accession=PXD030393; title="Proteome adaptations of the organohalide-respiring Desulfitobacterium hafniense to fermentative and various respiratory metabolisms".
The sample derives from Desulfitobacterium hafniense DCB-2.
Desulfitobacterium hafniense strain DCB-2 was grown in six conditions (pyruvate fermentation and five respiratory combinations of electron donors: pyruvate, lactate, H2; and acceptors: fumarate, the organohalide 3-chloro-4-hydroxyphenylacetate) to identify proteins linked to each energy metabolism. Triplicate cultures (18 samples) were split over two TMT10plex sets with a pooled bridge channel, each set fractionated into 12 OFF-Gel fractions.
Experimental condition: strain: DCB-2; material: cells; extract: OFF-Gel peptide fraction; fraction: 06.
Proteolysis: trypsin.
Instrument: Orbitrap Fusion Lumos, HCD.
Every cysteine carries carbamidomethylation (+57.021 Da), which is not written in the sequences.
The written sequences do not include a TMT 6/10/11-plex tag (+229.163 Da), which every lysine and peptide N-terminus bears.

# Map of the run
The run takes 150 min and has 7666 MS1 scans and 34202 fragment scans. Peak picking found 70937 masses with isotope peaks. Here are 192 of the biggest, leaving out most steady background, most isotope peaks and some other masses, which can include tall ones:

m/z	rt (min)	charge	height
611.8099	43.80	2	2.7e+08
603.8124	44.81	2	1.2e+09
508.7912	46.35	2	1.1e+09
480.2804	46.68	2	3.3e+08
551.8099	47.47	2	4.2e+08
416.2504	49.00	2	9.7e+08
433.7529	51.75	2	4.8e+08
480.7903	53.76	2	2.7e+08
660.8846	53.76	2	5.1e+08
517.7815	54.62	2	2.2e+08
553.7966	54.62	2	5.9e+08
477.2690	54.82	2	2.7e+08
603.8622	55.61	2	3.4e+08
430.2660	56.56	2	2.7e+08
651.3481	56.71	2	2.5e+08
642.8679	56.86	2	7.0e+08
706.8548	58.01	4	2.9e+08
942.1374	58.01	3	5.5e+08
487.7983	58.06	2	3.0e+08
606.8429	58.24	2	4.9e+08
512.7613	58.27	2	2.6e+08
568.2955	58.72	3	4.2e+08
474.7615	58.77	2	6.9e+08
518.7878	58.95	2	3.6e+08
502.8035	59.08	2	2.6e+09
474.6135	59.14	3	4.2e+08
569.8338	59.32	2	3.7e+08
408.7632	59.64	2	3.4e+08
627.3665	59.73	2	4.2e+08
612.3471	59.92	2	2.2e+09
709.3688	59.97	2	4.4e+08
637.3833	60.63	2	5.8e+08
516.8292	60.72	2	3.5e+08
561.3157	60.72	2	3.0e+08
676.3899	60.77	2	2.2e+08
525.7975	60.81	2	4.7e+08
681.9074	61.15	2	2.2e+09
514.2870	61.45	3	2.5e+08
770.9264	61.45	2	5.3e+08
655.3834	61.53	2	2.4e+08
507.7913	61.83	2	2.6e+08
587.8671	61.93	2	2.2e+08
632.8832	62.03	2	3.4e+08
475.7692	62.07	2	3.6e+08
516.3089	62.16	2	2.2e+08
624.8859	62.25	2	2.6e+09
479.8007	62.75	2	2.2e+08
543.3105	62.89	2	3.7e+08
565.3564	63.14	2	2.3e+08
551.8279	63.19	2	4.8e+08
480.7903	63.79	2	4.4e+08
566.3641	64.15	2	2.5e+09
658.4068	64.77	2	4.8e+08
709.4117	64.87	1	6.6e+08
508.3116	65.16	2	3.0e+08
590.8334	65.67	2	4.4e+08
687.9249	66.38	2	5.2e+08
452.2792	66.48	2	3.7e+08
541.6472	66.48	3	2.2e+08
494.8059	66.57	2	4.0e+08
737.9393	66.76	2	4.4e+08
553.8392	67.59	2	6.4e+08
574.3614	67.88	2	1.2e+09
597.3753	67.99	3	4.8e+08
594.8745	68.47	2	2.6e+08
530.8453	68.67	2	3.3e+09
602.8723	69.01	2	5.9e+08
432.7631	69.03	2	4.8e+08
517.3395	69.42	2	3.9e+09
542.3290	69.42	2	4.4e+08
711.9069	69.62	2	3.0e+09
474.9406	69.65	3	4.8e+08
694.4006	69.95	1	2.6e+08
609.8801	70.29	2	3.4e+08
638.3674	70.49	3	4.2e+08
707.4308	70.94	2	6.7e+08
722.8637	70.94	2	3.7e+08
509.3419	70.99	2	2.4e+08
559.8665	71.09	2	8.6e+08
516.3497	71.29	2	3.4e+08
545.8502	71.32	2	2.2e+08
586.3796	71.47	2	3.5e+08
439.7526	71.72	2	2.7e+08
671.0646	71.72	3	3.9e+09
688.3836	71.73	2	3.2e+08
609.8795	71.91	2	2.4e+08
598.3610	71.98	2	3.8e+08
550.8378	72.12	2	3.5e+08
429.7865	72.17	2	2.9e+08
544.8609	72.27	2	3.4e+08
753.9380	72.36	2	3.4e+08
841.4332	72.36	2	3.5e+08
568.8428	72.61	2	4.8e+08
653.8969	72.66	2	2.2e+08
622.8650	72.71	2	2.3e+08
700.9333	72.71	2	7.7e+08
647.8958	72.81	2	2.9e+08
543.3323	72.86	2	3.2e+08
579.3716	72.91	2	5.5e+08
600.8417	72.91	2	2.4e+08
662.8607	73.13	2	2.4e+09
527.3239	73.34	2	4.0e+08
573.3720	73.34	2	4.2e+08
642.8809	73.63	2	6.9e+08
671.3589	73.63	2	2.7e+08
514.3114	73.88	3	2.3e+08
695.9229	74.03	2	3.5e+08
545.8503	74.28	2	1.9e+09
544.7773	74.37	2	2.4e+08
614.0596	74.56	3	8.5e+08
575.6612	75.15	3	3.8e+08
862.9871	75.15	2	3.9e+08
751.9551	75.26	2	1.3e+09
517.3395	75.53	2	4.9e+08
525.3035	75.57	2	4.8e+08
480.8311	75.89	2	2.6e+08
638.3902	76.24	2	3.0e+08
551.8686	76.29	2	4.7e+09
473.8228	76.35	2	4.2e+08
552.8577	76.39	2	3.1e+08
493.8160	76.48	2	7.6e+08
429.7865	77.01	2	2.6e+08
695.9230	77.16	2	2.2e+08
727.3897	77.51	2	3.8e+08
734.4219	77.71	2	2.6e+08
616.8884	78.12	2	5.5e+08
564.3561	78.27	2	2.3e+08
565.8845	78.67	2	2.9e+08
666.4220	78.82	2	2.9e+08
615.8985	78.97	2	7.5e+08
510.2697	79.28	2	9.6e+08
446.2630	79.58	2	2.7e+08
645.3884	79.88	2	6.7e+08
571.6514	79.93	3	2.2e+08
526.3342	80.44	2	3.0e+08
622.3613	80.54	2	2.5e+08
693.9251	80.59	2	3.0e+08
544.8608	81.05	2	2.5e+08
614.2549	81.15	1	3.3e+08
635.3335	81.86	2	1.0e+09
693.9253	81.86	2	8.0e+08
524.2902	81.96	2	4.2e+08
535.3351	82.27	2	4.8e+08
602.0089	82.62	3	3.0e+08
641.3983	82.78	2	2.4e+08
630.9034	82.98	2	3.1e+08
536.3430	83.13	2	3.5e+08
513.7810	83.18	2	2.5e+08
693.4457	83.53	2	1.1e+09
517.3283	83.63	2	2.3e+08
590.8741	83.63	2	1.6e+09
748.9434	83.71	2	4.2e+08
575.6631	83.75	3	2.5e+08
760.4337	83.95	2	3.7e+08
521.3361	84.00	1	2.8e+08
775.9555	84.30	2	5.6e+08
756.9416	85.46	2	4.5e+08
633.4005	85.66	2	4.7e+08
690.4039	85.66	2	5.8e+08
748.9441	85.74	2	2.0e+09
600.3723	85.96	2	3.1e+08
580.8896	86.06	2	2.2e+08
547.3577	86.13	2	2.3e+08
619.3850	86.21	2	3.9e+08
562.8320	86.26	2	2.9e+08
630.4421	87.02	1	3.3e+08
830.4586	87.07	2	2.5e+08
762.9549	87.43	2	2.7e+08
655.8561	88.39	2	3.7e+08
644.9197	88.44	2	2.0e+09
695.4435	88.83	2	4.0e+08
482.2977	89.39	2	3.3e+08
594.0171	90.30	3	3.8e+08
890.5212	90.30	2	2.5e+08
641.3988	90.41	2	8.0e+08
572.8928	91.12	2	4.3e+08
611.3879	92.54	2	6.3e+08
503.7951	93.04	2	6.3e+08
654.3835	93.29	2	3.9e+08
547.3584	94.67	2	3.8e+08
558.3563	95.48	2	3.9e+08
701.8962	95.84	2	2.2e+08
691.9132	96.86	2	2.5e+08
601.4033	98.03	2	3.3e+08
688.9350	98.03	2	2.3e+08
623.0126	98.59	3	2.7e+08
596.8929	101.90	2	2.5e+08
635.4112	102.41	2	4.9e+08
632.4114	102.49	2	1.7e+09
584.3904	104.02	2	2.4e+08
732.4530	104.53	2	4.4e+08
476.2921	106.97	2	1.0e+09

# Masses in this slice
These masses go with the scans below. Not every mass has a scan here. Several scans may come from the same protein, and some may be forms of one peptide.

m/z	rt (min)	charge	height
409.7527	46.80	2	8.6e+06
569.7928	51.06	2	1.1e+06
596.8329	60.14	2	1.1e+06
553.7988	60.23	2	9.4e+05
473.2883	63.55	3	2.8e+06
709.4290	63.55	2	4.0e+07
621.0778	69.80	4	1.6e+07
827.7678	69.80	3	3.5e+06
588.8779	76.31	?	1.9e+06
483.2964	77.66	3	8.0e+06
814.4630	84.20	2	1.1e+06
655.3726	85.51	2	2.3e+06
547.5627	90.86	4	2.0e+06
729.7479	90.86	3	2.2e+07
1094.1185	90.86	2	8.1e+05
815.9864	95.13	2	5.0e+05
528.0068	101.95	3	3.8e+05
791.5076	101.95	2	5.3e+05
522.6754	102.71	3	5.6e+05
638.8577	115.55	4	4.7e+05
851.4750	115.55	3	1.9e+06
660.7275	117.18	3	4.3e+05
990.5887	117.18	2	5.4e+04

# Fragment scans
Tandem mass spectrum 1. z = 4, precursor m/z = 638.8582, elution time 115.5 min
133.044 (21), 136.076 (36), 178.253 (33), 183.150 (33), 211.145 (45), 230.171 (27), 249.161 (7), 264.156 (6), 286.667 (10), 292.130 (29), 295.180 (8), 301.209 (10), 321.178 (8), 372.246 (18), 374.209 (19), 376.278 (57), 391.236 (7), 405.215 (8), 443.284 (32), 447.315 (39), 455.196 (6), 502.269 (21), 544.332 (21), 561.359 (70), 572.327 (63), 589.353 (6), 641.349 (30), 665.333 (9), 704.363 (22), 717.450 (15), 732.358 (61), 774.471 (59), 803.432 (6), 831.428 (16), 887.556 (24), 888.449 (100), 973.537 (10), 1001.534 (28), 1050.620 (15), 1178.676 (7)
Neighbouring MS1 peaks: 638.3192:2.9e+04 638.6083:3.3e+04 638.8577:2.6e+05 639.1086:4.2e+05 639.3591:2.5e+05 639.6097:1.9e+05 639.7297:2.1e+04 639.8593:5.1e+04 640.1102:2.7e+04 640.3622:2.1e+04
Ion assignments: 888.449 = b7 | 561.359 = y3 | 572.327 = b4 | 732.358 = b5 | 774.471 = y6 | 376.278 = y1 | 211.145 = int(LP) | 447.315 = y2 | 136.076 = Imm-Y | 183.150 = int(LP-CO) | 443.284 = b3 | 292.130 = int(YQ) | 1001.534 = b8 | 230.171 = cleaved tag | 887.556 = y7 | 704.363 = a5 | 502.269 = int(PLYQ) | 133.044 = Imm-C(cam) | 544.332 = y3-NH3 | 374.209 = int(PLY) | 372.246 = b2 | 831.428 = b6 | 717.450 = y5 | 1050.620 = y8 | 973.537 = a8 | 301.209 = b1 | 665.333 = int(PLYQY) | 405.215 = int(LYQ) | 1178.676 = y9 | 803.432 = a6 | 455.196 = int(YQY)
Possible sequences:
  AAAECVGLPLYQYLGGVNAK (confident)
Protein: Enolase 2 (eno2, Q24MW5)

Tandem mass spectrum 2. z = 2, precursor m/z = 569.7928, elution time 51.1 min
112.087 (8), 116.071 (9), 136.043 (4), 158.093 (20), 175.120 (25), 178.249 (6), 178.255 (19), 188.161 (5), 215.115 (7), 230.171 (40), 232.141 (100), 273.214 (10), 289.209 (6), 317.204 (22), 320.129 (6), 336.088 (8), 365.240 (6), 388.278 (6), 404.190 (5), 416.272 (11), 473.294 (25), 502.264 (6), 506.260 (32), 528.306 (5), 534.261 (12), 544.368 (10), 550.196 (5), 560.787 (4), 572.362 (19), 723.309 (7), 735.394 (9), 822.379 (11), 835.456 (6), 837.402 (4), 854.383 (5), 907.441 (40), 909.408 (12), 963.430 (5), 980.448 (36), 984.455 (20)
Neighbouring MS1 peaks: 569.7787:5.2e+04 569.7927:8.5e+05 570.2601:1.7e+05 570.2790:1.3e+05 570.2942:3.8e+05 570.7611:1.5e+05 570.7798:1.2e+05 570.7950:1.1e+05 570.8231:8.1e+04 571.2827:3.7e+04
Ion assignments: 232.141 = y2 | 907.441 = b7 | 230.171 = cleaved tag | 175.120 = y1 | 473.294 = b3 | 317.204 = b1 | 158.093 = y1-NH3 | 572.362 = b4 | 416.272 = b2 | 822.379 = y8 | 544.368 = a4 | 735.394 = b5 | 336.088 = int(M(+31.99)GD) | 112.087 = Imm-R-NH3 | 215.115 = y2-NH3 | 723.309 = y7 | 289.209 = a1 | 320.129 = int(GVM(+31.99)) | 388.278 = a2 | 404.190 = y4 | 550.196 = y5-NH3 | 560.787 = precursor-H2O++
Possible sequences:
  SVGVM(+31.99)GDGR (fairly confident)
Protein: GMP synthase [glutamine-hydrolyzing] (guaA, B8FNW7)

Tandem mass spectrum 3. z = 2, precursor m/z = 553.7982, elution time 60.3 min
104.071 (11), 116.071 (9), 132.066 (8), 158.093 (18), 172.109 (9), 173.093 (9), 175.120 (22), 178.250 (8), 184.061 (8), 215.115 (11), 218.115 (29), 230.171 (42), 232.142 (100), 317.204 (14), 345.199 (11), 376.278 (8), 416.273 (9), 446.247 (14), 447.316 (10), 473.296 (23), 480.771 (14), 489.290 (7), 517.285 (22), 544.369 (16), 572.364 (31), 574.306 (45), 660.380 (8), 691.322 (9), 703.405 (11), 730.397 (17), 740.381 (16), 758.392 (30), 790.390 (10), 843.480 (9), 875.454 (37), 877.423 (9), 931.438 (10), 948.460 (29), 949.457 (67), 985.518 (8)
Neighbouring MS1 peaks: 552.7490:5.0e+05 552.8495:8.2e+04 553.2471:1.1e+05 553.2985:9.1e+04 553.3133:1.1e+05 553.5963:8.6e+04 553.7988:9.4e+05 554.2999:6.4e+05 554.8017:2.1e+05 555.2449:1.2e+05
Against scan 2, the neutral mass is about 31.99 Da lighter. The peaks in common include that scan's b1, b2, b3, b4, y1 and y2. Moved by the same mass: that scan's b5 to 703.405, b7 to 875.454, y7 to 691.322, y8 to 790.390.
Ion assignments: 232.142 = y2 | 230.171 = cleaved tag | 875.454 = b7 | 572.364 = b4 | 473.296 = b3 | 175.120 = y1 | 158.093 = y1-NH3 | 544.369 = a4 | 317.204 = b1 | 215.115 = y2-NH3 | 703.405 = b5 | 790.390 = y8 | 416.273 = b2 | 691.322 = y7
Possible sequences:
  SVGVMGDGR (confident)
Protein: GMP synthase [glutamine-hydrolyzing] (guaA, B8FNW7)

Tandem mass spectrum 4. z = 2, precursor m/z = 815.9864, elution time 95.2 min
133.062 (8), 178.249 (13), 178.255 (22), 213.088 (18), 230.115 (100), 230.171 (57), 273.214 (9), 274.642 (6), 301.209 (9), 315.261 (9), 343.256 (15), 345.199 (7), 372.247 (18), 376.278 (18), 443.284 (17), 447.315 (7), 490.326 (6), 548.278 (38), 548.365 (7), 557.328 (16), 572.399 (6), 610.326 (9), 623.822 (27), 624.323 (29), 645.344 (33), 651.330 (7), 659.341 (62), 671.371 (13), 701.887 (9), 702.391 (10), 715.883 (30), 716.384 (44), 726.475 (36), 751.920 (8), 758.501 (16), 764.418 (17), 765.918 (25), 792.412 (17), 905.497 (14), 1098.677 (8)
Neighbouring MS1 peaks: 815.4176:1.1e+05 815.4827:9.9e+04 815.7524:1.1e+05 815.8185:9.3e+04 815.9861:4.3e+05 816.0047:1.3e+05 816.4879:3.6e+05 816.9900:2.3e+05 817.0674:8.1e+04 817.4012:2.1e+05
Ion assignments: 230.171 = cleaved tag | 726.475 = y5 | 645.344 = b4 | 376.278 = y1 | 764.418 = a5 | 792.412 = b5 | 905.497 = b6 | 345.199 = b1 | 572.399 = y3
Possible sequences:
  DSVNFLPGPVK (fairly confident)
Protein: Aminotransferase class V (Dhaf_2388, B8FTI3)

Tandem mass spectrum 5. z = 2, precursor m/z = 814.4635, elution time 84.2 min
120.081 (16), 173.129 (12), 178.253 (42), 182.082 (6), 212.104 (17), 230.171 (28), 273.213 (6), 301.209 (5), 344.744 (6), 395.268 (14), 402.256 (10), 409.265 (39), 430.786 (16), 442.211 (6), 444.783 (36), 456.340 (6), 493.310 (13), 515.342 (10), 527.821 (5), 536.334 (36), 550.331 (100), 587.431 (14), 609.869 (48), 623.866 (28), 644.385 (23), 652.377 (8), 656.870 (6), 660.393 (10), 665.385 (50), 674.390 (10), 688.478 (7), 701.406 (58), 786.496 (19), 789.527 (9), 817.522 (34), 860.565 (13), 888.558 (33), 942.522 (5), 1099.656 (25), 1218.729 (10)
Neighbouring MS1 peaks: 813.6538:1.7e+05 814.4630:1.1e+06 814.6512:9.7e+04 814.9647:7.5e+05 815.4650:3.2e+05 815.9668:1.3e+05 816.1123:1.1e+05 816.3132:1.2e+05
Ion assignments: 550.331 = b6++ | 665.385 = b8-H2O++ | 817.522 = b3 | 888.558 = b4 | 623.866 = b7++ | 230.171 = cleaved tag | 1099.656 = b6 | 212.104 = int(PN) | 120.081 = Imm-F | 587.431 = b1 | 860.565 = a4 | 493.310 = b5++ | 674.390 = b8++ | 789.527 = a3 | 688.478 = b2 | 182.082 = y1
Possible sequences:
  KTEAPNFTVY (confident)
Protein: Alkyl hydroperoxide reductase/ Thiol specific antioxidant/ Mal allergen (Dhaf_2283, B8FSV3)

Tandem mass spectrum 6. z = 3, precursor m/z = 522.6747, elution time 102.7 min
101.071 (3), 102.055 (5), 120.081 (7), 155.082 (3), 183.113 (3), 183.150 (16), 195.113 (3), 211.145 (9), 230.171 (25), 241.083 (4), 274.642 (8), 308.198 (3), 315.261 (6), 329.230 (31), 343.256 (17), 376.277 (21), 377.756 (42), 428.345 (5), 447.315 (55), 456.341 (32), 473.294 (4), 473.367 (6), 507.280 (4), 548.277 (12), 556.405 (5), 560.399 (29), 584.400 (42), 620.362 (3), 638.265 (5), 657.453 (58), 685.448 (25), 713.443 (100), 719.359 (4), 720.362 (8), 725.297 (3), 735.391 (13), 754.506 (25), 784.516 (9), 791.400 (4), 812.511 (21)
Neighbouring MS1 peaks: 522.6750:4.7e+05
Ion assignments: 713.443 = b4 | 657.453 = y4 | 447.315 = y2 | 584.400 = b3 | 377.756 = y5++ | 456.341 = b2 | 329.230 = y4++ | 560.399 = y3 | 754.506 = y5 | 230.171 = cleaved tag | 685.448 = a4 | 376.277 = y1 | 812.511 = b5 | 343.256 = b1 | 183.150 = int(PL-CO) | 784.516 = a5 | 211.145 = int(PL) | 315.261 = a1 | 556.405 = a3 | 102.055 = Imm-E | 428.345 = a2 | 308.198 = int(PPL) | 101.071 = Imm-Q | 195.113 = int(PP)
Possible sequences:
  LLQEVPPLAK (confident)
Protein: Carbamoyltransferase (Dhaf_3636, B8FQW6)

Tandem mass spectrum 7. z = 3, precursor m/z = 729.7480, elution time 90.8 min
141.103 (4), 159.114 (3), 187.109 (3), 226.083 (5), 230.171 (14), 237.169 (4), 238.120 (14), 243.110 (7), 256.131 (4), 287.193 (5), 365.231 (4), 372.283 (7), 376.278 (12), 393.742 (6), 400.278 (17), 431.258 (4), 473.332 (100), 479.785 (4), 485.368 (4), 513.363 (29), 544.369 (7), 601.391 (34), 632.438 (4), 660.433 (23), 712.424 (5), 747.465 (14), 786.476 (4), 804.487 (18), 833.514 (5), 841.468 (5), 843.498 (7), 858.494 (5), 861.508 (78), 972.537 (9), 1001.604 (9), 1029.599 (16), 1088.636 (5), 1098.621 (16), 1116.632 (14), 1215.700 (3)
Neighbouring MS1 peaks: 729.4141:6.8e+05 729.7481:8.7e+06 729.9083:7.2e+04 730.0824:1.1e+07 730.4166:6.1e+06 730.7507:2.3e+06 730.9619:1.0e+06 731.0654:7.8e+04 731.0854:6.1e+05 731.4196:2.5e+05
Ion assignments: 473.332 = y2 | 861.508 = b7 | 601.391 = y4 | 513.363 = b3 | 660.433 = b4 | 804.487 = b6 | 400.278 = b2 | 1029.599 = b9 | 1098.621 = b10-H2O | 747.465 = b5 | 230.171 = cleaved tag | 1116.632 = b10 | 238.120 = int(PAS-H2O) | 376.278 = y1 | 972.537 = y7 | 1001.604 = a9 | 243.110 = int(NQ) | 544.369 = y3 | 372.283 = a2 | 843.498 = b7-H2O | 1088.636 = a10 | 841.468 = y6-NH3 | 833.514 = a7 | 712.424 = y5-H2O | 858.494 = y6 | 287.193 = b1 | 786.476 = b6-H2O | 256.131 = int(PAS) | 237.169 = y2++ | 485.368 = a3 | 632.438 = a4 | 1215.700 = b11 | 159.114 = int(SV-CO) | 187.109 = int(SV)
Possible sequences:
  GIIFSGGPASVNQEGAPK (confident)
Protein: GMP synthase [glutamine-hydrolyzing] (guaA, B8FNW7)

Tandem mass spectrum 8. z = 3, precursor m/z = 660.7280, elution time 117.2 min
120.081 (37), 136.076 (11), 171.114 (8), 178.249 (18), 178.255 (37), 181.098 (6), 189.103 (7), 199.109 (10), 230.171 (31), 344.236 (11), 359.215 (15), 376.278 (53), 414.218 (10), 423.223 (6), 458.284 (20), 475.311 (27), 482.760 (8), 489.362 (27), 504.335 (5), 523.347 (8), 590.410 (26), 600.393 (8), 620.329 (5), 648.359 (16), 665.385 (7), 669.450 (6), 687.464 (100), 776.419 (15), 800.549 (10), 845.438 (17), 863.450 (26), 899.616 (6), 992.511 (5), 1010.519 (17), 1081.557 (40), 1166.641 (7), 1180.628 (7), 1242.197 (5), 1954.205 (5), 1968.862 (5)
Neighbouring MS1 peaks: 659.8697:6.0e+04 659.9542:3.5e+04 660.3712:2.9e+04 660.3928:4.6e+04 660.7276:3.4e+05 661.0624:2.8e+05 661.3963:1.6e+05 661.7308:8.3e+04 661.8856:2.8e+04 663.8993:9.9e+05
Ion assignments: 687.464 = y4 | 376.278 = y1 | 1081.557 = b7 | 120.081 = Imm-F | 230.171 = cleaved tag | 489.362 = y2 | 590.410 = y3 | 863.450 = b5 | 458.284 = b2 | 845.438 = b5-H2O | 1010.519 = b6 | 648.359 = b3 | 776.419 = b4 | 359.215 = b1 | 344.236 = y4++ | 199.109 = int(PT) | 800.549 = y5 | 171.114 = int(AV) | 1180.628 = b8 | 181.098 = int(PT-H2O) | 899.616 = y6 | 669.450 = y4-H2O | 992.511 = b6-H2O
Possible sequences:
  EVW(+3.99)QSFAVLPTIK (fairly confident)
Protein: GMP synthase [glutamine-hydrolyzing] (guaA, B8FNW7)

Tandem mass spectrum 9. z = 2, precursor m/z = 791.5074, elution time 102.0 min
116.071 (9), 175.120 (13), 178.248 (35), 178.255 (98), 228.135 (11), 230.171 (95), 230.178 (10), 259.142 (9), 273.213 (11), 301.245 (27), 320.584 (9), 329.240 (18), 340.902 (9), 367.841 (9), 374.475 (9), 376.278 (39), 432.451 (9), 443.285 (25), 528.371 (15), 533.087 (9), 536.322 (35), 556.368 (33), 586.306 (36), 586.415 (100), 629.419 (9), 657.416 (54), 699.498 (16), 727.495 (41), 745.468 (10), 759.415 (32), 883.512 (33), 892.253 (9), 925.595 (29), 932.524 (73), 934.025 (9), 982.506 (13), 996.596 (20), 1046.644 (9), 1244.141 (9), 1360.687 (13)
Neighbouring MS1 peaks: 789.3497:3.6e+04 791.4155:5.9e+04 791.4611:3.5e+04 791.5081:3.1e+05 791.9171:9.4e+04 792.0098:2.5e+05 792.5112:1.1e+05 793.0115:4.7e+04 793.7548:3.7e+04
Ion assignments: 586.415 = y3 | 230.171 = cleaved tag | 657.416 = b4 | 376.278 = y1 | 883.512 = b6 | 556.368 = b3 | 925.595 = y6 | 301.245 = a1 | 443.285 = b2 | 996.596 = b7 | 329.240 = b1 | 699.498 = y4 | 528.371 = a3 | 629.419 = a4
Possible sequences:
  VNLTPEIPLK (confident)
Protein: Secretion protein HlyD family protein (Dhaf_2115, B8FS13)

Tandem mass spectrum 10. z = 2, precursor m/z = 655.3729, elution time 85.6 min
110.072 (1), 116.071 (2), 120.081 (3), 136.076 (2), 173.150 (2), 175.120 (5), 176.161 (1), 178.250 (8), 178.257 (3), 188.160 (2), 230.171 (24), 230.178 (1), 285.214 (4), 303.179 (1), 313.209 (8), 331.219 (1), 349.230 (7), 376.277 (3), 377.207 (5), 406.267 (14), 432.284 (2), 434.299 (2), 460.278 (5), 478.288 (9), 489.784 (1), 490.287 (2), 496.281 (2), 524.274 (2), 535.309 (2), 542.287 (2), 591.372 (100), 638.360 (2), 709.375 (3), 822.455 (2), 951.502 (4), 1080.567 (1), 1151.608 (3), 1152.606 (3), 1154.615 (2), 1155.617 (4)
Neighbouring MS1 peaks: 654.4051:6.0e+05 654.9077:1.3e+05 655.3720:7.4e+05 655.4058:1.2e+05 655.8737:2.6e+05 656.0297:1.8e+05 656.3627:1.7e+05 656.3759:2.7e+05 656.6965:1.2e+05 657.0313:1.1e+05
Ion assignments: 230.171 = cleaved tag | 175.120 = y1 | 951.502 = b7 | 709.375 = b5 | 120.081 = Imm-F | 822.455 = b6
Possible sequences:
  STFSGLELAR (fairly confident)
Protein: Flagellar hook-associated protein 1 (flgK, B8FTW0)

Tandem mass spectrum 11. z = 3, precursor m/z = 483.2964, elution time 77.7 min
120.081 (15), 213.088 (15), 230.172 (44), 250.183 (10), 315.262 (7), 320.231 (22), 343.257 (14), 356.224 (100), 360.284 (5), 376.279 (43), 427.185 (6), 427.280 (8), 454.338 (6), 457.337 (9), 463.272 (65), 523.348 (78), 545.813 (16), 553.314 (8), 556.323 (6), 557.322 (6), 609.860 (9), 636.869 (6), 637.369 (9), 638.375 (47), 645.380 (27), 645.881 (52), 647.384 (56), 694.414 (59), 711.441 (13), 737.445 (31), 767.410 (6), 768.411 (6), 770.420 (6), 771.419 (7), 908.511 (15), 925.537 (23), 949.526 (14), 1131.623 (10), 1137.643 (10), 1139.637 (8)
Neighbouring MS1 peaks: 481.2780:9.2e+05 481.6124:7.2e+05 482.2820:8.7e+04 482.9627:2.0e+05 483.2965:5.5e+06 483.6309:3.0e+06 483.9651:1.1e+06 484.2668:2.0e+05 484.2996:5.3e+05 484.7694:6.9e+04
Ion assignments: 356.224 = b4++ | 523.348 = y2 | 463.272 = b6++ | 694.414 = b4-NH3 | 638.375 = y3 | 230.172 = cleaved tag | 376.279 = y1 | 737.445 = y4 | 925.537 = b6 | 213.088 = int(PD) | 908.511 = b6-NH3 | 120.081 = Imm-F | 949.526 = y6 | 343.257 = b1 | 711.441 = b4 | 250.183 = b2++ | 553.314 = y7++ | 315.262 = a1 | 427.185 = int(PDVD)
Possible sequences:
  IRPDVDFK (confident)
Protein: Transcriptional regulator, LysR family (Dhaf_0263, B8G0R2)

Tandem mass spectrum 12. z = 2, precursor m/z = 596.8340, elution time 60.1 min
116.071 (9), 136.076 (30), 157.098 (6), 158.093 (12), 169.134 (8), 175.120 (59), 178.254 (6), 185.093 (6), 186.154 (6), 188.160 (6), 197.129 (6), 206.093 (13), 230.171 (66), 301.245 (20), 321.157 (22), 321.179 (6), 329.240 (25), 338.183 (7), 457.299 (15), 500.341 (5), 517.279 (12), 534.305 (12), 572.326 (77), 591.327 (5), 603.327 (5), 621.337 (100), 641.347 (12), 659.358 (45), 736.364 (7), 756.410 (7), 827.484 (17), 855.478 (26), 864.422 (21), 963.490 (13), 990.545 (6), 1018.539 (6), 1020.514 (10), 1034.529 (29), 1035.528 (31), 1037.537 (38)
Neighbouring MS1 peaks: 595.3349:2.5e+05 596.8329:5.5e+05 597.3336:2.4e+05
Ion assignments: 621.337 = y5 | 572.326 = b3 | 230.171 = cleaved tag | 175.120 = y1 | 659.358 = b4 | 136.076 = Imm-Y | 855.478 = b6 | 329.240 = b1 | 321.157 = y2-NH3 | 864.422 = y7 | 301.245 = a1 | 827.484 = a6 | 457.299 = b2 | 517.279 = y4-NH3 | 534.305 = y4 | 158.093 = y1-NH3 | 641.347 = b4-H2O | 169.134 = int(PV-CO) | 736.364 = y6 | 338.183 = y2 | 756.410 = b5 | 197.129 = int(PV) | 1018.539 = b7 | 185.093 = int(SP) | 157.098 = int(SP-CO) | 990.545 = a7 | 603.327 = y5-H2O
Possible sequences:
  VQDSPVYR (confident)
Protein: Transcriptional regulator, LysR family (Dhaf_0263, B8G0R2)

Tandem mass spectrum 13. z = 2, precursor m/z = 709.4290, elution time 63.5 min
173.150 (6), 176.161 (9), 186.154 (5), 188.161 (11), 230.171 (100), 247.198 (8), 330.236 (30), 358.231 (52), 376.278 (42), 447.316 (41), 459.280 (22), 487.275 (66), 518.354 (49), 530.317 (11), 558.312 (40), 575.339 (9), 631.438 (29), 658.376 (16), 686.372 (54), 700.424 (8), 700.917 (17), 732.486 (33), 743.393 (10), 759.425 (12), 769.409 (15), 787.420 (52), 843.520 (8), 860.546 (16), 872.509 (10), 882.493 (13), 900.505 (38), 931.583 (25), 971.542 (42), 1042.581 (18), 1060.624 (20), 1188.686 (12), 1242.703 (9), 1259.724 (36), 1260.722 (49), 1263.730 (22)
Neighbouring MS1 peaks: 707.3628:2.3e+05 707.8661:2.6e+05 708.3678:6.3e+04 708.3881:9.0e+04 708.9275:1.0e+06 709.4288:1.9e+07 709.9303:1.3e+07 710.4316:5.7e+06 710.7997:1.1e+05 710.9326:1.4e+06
Ion assignments: 230.171 = cleaved tag | 487.275 = b2 | 686.372 = b4 | 787.420 = b5 | 358.231 = b1 | 518.354 = y3 | 971.542 = b7 | 376.278 = y1 | 447.316 = y2 | 558.312 = b3 | 900.505 = b6 | 732.486 = y5 | 330.236 = a1 | 631.438 = y4 | 931.583 = y7 | 459.280 = a2 | 1060.624 = y8 | 1042.581 = b8 | 700.917 = precursor-NH3++ | 658.376 = a4 | 860.546 = y6 | 769.409 = b5-H2O | 882.493 = b6-H2O | 759.425 = a5 | 530.317 = a3 | 872.509 = a6 | 700.424 = precursor-H2O++ | 843.520 = y6-NH3
Possible sequences:
  QEAQTLAAK (confident)
Protein: Large ribosomal subunit protein bL9 (rplI, B8G0I9)

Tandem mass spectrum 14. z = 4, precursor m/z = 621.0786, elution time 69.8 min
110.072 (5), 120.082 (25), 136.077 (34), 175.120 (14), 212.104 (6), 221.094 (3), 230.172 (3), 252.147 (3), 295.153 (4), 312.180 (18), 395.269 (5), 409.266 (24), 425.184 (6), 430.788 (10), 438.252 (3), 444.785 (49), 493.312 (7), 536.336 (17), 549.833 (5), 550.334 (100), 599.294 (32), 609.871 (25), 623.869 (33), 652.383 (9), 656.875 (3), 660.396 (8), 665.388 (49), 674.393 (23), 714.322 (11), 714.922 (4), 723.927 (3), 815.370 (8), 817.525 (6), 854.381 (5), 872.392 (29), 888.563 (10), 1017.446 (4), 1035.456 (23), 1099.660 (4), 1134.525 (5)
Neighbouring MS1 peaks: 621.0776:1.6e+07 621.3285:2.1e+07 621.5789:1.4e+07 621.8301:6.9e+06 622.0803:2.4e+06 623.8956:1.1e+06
Compared with scan 5, the neutral mass is about 853.37 Da heavier. Recurring here: scan 5's b3, b4, b5++, b6, b6++, b7++ and b8++. Moved by the same mass: scan 5's y1 to 1035.456 (y9 here).
Ion assignments: 550.334 = b6++ | 444.785 = b4++ | 665.388 = b8-H2O++ | 136.077 = Imm-Y | 623.869 = b7++ | 599.294 = y5 | 872.392 = y8 | 120.082 = Imm-F | 409.266 = b3++ | 1035.456 = y9 | 674.393 = b8++ | 312.180 = y2 | 175.120 = y1 | 714.322 = y6 | 888.563 = b4 | 815.370 = y7 | 493.312 = b5++ | 212.104 = int(PN) | 817.525 = b3 | 425.184 = int(GTEH) | 854.381 = y8-H2O | 110.072 = Imm-H | 1134.525 = y10 | 295.153 = y2-NH3 | 1099.660 = b6 | 714.922 = b9-H2O++ | 1017.446 = y9-H2O | 230.172 = cleaved tag | 723.927 = b9++ | 221.094 = int(YG)
Possible sequences:
  KTEAPNFTVYGTDGTEHR (confident)
Protein: Alkyl hydroperoxide reductase/ Thiol specific antioxidant/ Mal allergen (Dhaf_2283, B8FSV3)

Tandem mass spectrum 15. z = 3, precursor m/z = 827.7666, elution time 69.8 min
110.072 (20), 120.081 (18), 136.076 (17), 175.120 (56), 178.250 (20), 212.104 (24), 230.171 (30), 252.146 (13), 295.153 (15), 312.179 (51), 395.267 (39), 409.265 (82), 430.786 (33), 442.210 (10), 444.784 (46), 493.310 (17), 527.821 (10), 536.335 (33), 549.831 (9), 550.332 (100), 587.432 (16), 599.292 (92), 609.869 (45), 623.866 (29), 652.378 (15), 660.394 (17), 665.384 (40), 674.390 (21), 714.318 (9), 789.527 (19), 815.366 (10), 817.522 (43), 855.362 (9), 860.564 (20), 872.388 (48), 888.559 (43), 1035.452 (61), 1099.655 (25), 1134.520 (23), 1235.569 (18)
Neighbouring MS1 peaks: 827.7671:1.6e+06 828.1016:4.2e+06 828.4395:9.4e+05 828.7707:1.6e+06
Same neutral mass as scan 14, in a different charge state and at about the same time. Shared peaks include that scan's y1, y2, y5, y6, y7, y8, y9 and y10.
Ion assignments: 550.332 = b6++ | 599.292 = y5 | 409.265 = b3++ | 1035.452 = y9 | 175.120 = y1 | 312.179 = y2 | 872.388 = y8 | 444.784 = b4++ | 888.559 = b4 | 817.522 = b3 | 665.384 = b8-H2O++ | 230.171 = cleaved tag | 623.866 = b7++ | 1099.655 = b6 | 212.104 = int(PN) | 1134.520 = y10 | 674.390 = b8++ | 860.564 = a4 | 110.072 = Imm-H | 789.527 = a3 | 120.081 = Imm-F | 1235.569 = y11 | 136.076 = Imm-Y | 493.310 = b5++ | 587.432 = b1 | 295.153 = y2-NH3 | 815.366 = y7 | 714.318 = y6 | 855.362 = y8-NH3
Possible sequences:
  KTEAPNFTVYGTDGTEHR (confident)
Protein: Alkyl hydroperoxide reductase/ Thiol specific antioxidant/ Mal allergen (Dhaf_2283, B8FSV3)

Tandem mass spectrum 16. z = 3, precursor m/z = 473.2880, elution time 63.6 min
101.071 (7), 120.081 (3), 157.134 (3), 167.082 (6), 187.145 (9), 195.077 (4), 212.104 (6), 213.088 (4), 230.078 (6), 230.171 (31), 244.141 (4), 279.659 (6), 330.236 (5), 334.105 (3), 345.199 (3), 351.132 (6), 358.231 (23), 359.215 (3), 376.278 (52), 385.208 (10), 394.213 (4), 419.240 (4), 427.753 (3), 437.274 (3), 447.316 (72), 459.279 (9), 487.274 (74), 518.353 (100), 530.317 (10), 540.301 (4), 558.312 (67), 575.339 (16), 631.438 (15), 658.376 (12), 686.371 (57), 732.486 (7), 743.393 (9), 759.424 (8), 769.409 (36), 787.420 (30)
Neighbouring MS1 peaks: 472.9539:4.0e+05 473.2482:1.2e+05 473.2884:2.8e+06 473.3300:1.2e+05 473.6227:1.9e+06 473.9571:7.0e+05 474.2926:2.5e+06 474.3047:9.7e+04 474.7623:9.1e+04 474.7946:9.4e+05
Same neutral mass as scan 13, in a different charge state and at about the same time. Shared peaks include scan 13's b3, b4, b5, y1, y2, y3, y4 and y5.
Ion assignments: 518.353 = y3 | 487.274 = b2 | 447.316 = y2 | 558.312 = b3 | 686.371 = b4 | 376.278 = y1 | 769.409 = b5-H2O | 230.171 = cleaved tag | 787.420 = b5 | 358.231 = b1 | 631.438 = y4 | 658.376 = a4 | 530.317 = a3 | 459.279 = a2 | 759.424 = a5 | 101.071 = Imm-Q | 732.486 = y5 | 330.236 = a1 | 540.301 = b3-H2O
Possible sequences:
  QEAQTLAAK (confident)
Protein: Large ribosomal subunit protein bL9 (rplI, B8G0I9)

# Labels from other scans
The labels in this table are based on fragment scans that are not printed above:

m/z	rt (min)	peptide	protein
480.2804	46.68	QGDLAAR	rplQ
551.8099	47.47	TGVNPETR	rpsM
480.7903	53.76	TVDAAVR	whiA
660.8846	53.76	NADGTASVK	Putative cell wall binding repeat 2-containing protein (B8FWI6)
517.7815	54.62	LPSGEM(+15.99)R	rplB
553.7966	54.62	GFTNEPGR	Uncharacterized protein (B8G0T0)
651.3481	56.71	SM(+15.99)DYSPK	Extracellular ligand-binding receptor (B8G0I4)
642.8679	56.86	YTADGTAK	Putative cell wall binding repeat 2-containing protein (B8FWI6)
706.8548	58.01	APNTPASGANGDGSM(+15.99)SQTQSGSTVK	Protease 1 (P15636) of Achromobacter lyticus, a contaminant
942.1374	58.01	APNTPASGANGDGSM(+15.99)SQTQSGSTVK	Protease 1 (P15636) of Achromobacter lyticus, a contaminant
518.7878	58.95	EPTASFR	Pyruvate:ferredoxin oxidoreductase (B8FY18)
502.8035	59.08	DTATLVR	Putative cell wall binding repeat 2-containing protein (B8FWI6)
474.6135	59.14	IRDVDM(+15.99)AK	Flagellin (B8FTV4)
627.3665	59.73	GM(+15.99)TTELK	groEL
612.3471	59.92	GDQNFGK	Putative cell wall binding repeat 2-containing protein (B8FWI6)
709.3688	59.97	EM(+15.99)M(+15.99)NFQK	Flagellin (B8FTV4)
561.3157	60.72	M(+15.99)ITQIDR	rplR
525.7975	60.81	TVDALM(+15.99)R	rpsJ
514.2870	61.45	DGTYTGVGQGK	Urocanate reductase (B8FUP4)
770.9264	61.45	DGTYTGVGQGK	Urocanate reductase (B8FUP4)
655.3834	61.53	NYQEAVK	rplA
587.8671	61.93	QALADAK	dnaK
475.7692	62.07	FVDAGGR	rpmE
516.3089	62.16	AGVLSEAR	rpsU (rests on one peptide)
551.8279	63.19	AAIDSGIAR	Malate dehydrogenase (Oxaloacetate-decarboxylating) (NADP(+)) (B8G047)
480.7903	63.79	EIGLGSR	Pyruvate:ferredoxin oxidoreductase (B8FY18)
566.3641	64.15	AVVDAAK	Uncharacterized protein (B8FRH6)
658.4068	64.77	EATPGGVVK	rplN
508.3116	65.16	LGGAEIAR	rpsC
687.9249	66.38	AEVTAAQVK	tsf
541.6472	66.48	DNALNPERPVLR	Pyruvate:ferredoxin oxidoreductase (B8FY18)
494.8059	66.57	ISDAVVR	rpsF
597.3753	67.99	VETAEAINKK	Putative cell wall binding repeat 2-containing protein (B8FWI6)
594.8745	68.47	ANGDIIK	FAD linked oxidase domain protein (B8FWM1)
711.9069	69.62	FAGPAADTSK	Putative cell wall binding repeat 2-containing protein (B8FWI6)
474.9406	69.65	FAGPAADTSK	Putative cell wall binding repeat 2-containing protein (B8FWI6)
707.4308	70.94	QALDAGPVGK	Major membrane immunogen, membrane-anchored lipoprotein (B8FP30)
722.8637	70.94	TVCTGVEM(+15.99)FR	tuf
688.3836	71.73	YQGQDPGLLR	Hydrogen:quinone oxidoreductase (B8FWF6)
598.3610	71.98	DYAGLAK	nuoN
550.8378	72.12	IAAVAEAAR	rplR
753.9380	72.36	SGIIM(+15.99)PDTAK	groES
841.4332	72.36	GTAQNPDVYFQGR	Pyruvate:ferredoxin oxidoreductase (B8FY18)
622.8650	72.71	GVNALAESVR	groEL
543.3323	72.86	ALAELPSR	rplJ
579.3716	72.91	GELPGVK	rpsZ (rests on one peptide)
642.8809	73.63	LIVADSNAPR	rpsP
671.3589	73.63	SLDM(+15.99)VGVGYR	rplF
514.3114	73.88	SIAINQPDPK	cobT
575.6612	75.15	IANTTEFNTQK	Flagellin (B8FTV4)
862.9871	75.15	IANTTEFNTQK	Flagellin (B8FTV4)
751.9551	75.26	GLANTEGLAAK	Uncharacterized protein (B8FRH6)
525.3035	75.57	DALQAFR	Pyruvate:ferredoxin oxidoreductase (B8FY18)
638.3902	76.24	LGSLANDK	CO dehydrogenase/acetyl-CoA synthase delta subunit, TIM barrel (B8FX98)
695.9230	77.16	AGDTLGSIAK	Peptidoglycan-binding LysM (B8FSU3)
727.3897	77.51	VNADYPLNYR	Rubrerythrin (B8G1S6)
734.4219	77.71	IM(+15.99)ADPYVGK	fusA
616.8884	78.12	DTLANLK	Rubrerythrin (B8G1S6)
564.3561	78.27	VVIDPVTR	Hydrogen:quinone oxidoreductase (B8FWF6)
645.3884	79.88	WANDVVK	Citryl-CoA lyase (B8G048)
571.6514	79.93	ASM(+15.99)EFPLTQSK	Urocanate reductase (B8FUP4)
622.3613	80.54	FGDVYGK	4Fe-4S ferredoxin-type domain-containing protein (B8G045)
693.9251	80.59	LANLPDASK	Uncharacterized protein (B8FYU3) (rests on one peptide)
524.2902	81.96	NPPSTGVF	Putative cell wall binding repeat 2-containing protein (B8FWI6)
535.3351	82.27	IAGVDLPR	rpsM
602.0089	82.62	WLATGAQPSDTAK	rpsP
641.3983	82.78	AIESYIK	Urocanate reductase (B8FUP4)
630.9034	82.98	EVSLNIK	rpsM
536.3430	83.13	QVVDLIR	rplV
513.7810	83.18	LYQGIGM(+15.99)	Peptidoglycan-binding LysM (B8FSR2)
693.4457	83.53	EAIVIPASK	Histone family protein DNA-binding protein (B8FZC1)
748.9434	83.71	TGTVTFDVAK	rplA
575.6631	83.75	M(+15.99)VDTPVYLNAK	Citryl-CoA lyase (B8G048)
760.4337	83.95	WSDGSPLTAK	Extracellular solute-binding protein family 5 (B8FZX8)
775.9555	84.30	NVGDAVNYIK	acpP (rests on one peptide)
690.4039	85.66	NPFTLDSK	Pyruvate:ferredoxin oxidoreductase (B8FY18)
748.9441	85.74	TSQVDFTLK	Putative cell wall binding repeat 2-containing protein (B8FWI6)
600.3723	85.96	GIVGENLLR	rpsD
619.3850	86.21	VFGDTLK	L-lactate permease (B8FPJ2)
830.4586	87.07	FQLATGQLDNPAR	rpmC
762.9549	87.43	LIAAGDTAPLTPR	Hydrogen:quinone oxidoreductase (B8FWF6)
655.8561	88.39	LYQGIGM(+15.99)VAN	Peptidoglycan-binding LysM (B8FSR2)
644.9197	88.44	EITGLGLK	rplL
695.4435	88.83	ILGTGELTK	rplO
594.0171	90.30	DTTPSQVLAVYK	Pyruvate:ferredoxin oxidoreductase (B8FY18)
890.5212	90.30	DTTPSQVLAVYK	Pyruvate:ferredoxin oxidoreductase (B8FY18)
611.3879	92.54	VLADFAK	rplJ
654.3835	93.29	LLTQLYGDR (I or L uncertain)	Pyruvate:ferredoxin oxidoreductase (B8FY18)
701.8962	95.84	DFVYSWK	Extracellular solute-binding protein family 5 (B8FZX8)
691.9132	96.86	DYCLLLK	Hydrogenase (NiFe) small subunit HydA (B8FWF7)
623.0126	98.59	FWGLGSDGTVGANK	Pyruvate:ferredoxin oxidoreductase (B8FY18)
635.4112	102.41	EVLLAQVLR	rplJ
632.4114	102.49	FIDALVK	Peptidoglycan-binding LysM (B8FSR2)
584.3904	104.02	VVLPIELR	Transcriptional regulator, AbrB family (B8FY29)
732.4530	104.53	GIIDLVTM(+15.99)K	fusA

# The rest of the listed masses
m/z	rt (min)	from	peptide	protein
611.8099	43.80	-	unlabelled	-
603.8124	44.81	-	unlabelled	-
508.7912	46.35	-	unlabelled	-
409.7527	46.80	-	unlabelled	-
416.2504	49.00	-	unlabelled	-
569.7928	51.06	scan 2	SVGVM(+31.99)GDGR	guaA
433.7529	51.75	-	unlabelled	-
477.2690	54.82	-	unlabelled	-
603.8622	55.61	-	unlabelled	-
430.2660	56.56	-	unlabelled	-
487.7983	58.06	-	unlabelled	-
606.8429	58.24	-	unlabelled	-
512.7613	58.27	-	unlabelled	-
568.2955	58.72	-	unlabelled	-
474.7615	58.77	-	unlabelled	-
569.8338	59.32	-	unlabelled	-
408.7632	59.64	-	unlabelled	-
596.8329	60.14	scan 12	VQDSPVYR	Transcriptional regulator, LysR family (B8G0R2)
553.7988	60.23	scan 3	SVGVMGDGR	guaA
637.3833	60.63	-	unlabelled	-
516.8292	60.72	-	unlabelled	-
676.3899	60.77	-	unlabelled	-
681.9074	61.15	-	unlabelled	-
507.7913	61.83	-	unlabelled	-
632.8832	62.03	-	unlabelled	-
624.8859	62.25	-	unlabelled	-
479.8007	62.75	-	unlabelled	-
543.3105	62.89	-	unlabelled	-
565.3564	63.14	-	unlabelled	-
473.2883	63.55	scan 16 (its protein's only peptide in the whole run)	QEAQTLAAK	rplI (rests on one peptide)
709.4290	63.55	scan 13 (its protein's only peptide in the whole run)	QEAQTLAAK	rplI (rests on one peptide)
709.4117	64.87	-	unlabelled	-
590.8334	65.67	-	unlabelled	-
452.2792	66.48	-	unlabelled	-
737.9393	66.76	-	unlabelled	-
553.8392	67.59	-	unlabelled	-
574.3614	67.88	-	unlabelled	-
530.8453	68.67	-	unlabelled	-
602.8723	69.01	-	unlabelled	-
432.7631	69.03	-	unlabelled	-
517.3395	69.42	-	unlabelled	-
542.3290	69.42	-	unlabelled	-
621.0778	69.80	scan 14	KTEAPNFTVYGTDGTEHR	Alkyl hydroperoxide reductase/ Thiol specific antioxidant/ Mal allergen (B8FSV3)
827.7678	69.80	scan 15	KTEAPNFTVYGTDGTEHR	Alkyl hydroperoxide reductase/ Thiol specific antioxidant/ Mal allergen (B8FSV3)
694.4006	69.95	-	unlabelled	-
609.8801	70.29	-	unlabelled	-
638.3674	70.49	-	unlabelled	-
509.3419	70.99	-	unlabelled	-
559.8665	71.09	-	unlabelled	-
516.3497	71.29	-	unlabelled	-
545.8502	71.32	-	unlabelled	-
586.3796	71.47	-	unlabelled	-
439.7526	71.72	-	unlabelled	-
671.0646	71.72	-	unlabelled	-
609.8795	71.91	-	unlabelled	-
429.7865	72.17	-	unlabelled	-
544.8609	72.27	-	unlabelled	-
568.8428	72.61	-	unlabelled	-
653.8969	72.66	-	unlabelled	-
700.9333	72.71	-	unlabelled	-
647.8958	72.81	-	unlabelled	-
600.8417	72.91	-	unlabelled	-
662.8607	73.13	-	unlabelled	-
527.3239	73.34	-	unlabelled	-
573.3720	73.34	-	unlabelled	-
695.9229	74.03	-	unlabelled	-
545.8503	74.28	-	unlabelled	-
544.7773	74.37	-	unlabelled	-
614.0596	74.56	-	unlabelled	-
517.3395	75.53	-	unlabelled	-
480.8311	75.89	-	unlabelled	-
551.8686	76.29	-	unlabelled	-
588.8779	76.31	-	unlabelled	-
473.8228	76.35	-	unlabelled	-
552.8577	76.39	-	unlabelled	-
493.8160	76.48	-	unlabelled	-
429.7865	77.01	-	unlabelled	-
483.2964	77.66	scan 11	IRPDVDFK	Transcriptional regulator, LysR family (B8G0R2)
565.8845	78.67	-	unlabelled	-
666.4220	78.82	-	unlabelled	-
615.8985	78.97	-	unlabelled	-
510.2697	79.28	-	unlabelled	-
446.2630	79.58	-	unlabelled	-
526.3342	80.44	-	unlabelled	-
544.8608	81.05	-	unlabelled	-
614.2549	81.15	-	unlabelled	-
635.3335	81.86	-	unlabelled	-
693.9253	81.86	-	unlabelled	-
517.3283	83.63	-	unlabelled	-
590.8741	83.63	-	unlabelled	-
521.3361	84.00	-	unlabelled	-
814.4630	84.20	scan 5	KTEAPNFTVY	Alkyl hydroperoxide reductase/ Thiol specific antioxidant/ Mal allergen (B8FSV3)
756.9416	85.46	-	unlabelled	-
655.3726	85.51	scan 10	STFSGLELAR	flgK
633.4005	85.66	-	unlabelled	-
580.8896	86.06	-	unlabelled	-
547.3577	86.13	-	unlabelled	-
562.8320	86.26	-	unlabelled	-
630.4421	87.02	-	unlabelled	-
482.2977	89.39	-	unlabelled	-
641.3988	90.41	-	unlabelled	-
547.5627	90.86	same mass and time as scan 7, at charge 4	GIIFSGGPASVNQEGAPK	guaA
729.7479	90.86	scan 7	GIIFSGGPASVNQEGAPK	guaA
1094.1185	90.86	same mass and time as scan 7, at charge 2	GIIFSGGPASVNQEGAPK	guaA
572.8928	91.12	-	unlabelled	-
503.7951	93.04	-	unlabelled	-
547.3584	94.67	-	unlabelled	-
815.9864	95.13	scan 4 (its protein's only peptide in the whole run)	DSVNFLPGPVK	Aminotransferase class V (B8FTI3) (rests on one peptide)
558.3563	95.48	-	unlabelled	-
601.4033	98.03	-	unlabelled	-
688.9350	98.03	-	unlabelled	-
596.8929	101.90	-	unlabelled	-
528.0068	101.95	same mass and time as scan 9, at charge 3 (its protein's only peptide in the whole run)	VNLTPEIPLK	Secretion protein HlyD family protein (B8FS13) (rests on one peptide)
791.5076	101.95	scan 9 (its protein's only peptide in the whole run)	VNLTPEIPLK	Secretion protein HlyD family protein (B8FS13) (rests on one peptide)
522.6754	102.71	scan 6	LLQEVPPLAK	Carbamoyltransferase (B8FQW6)
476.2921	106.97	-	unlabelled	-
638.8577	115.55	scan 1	AAAECVGLPLYQYLGGVNAK	eno2
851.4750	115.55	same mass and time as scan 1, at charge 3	AAAECVGLPLYQYLGGVNAK	eno2
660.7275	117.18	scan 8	EVW(+3.99)QSFAVLPTIK	guaA
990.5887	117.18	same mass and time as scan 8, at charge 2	EVW(+3.99)QSFAVLPTIK	guaA

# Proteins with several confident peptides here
- Scans 2, 3, 7 and 8: 3 peptides of GMP synthase [glutamine-hydrolyzing] (guaA, B8FNW7). These scans cover residues 49-66 and 428-449 of its 510 residues.
- Scans 5, 14 and 15: 2 peptides of Alkyl hydroperoxide reductase/ Thiol specific antioxidant/ Mal allergen (Dhaf_2283, B8FSV3). These scans cover residues 60-77 of its 199 residues.
- Scans 11 and 12: 2 peptides of Transcriptional regulator, LysR family (Dhaf_0263, B8G0R2). These scans cover residues 116-123 and 263-270 of its 322 residues.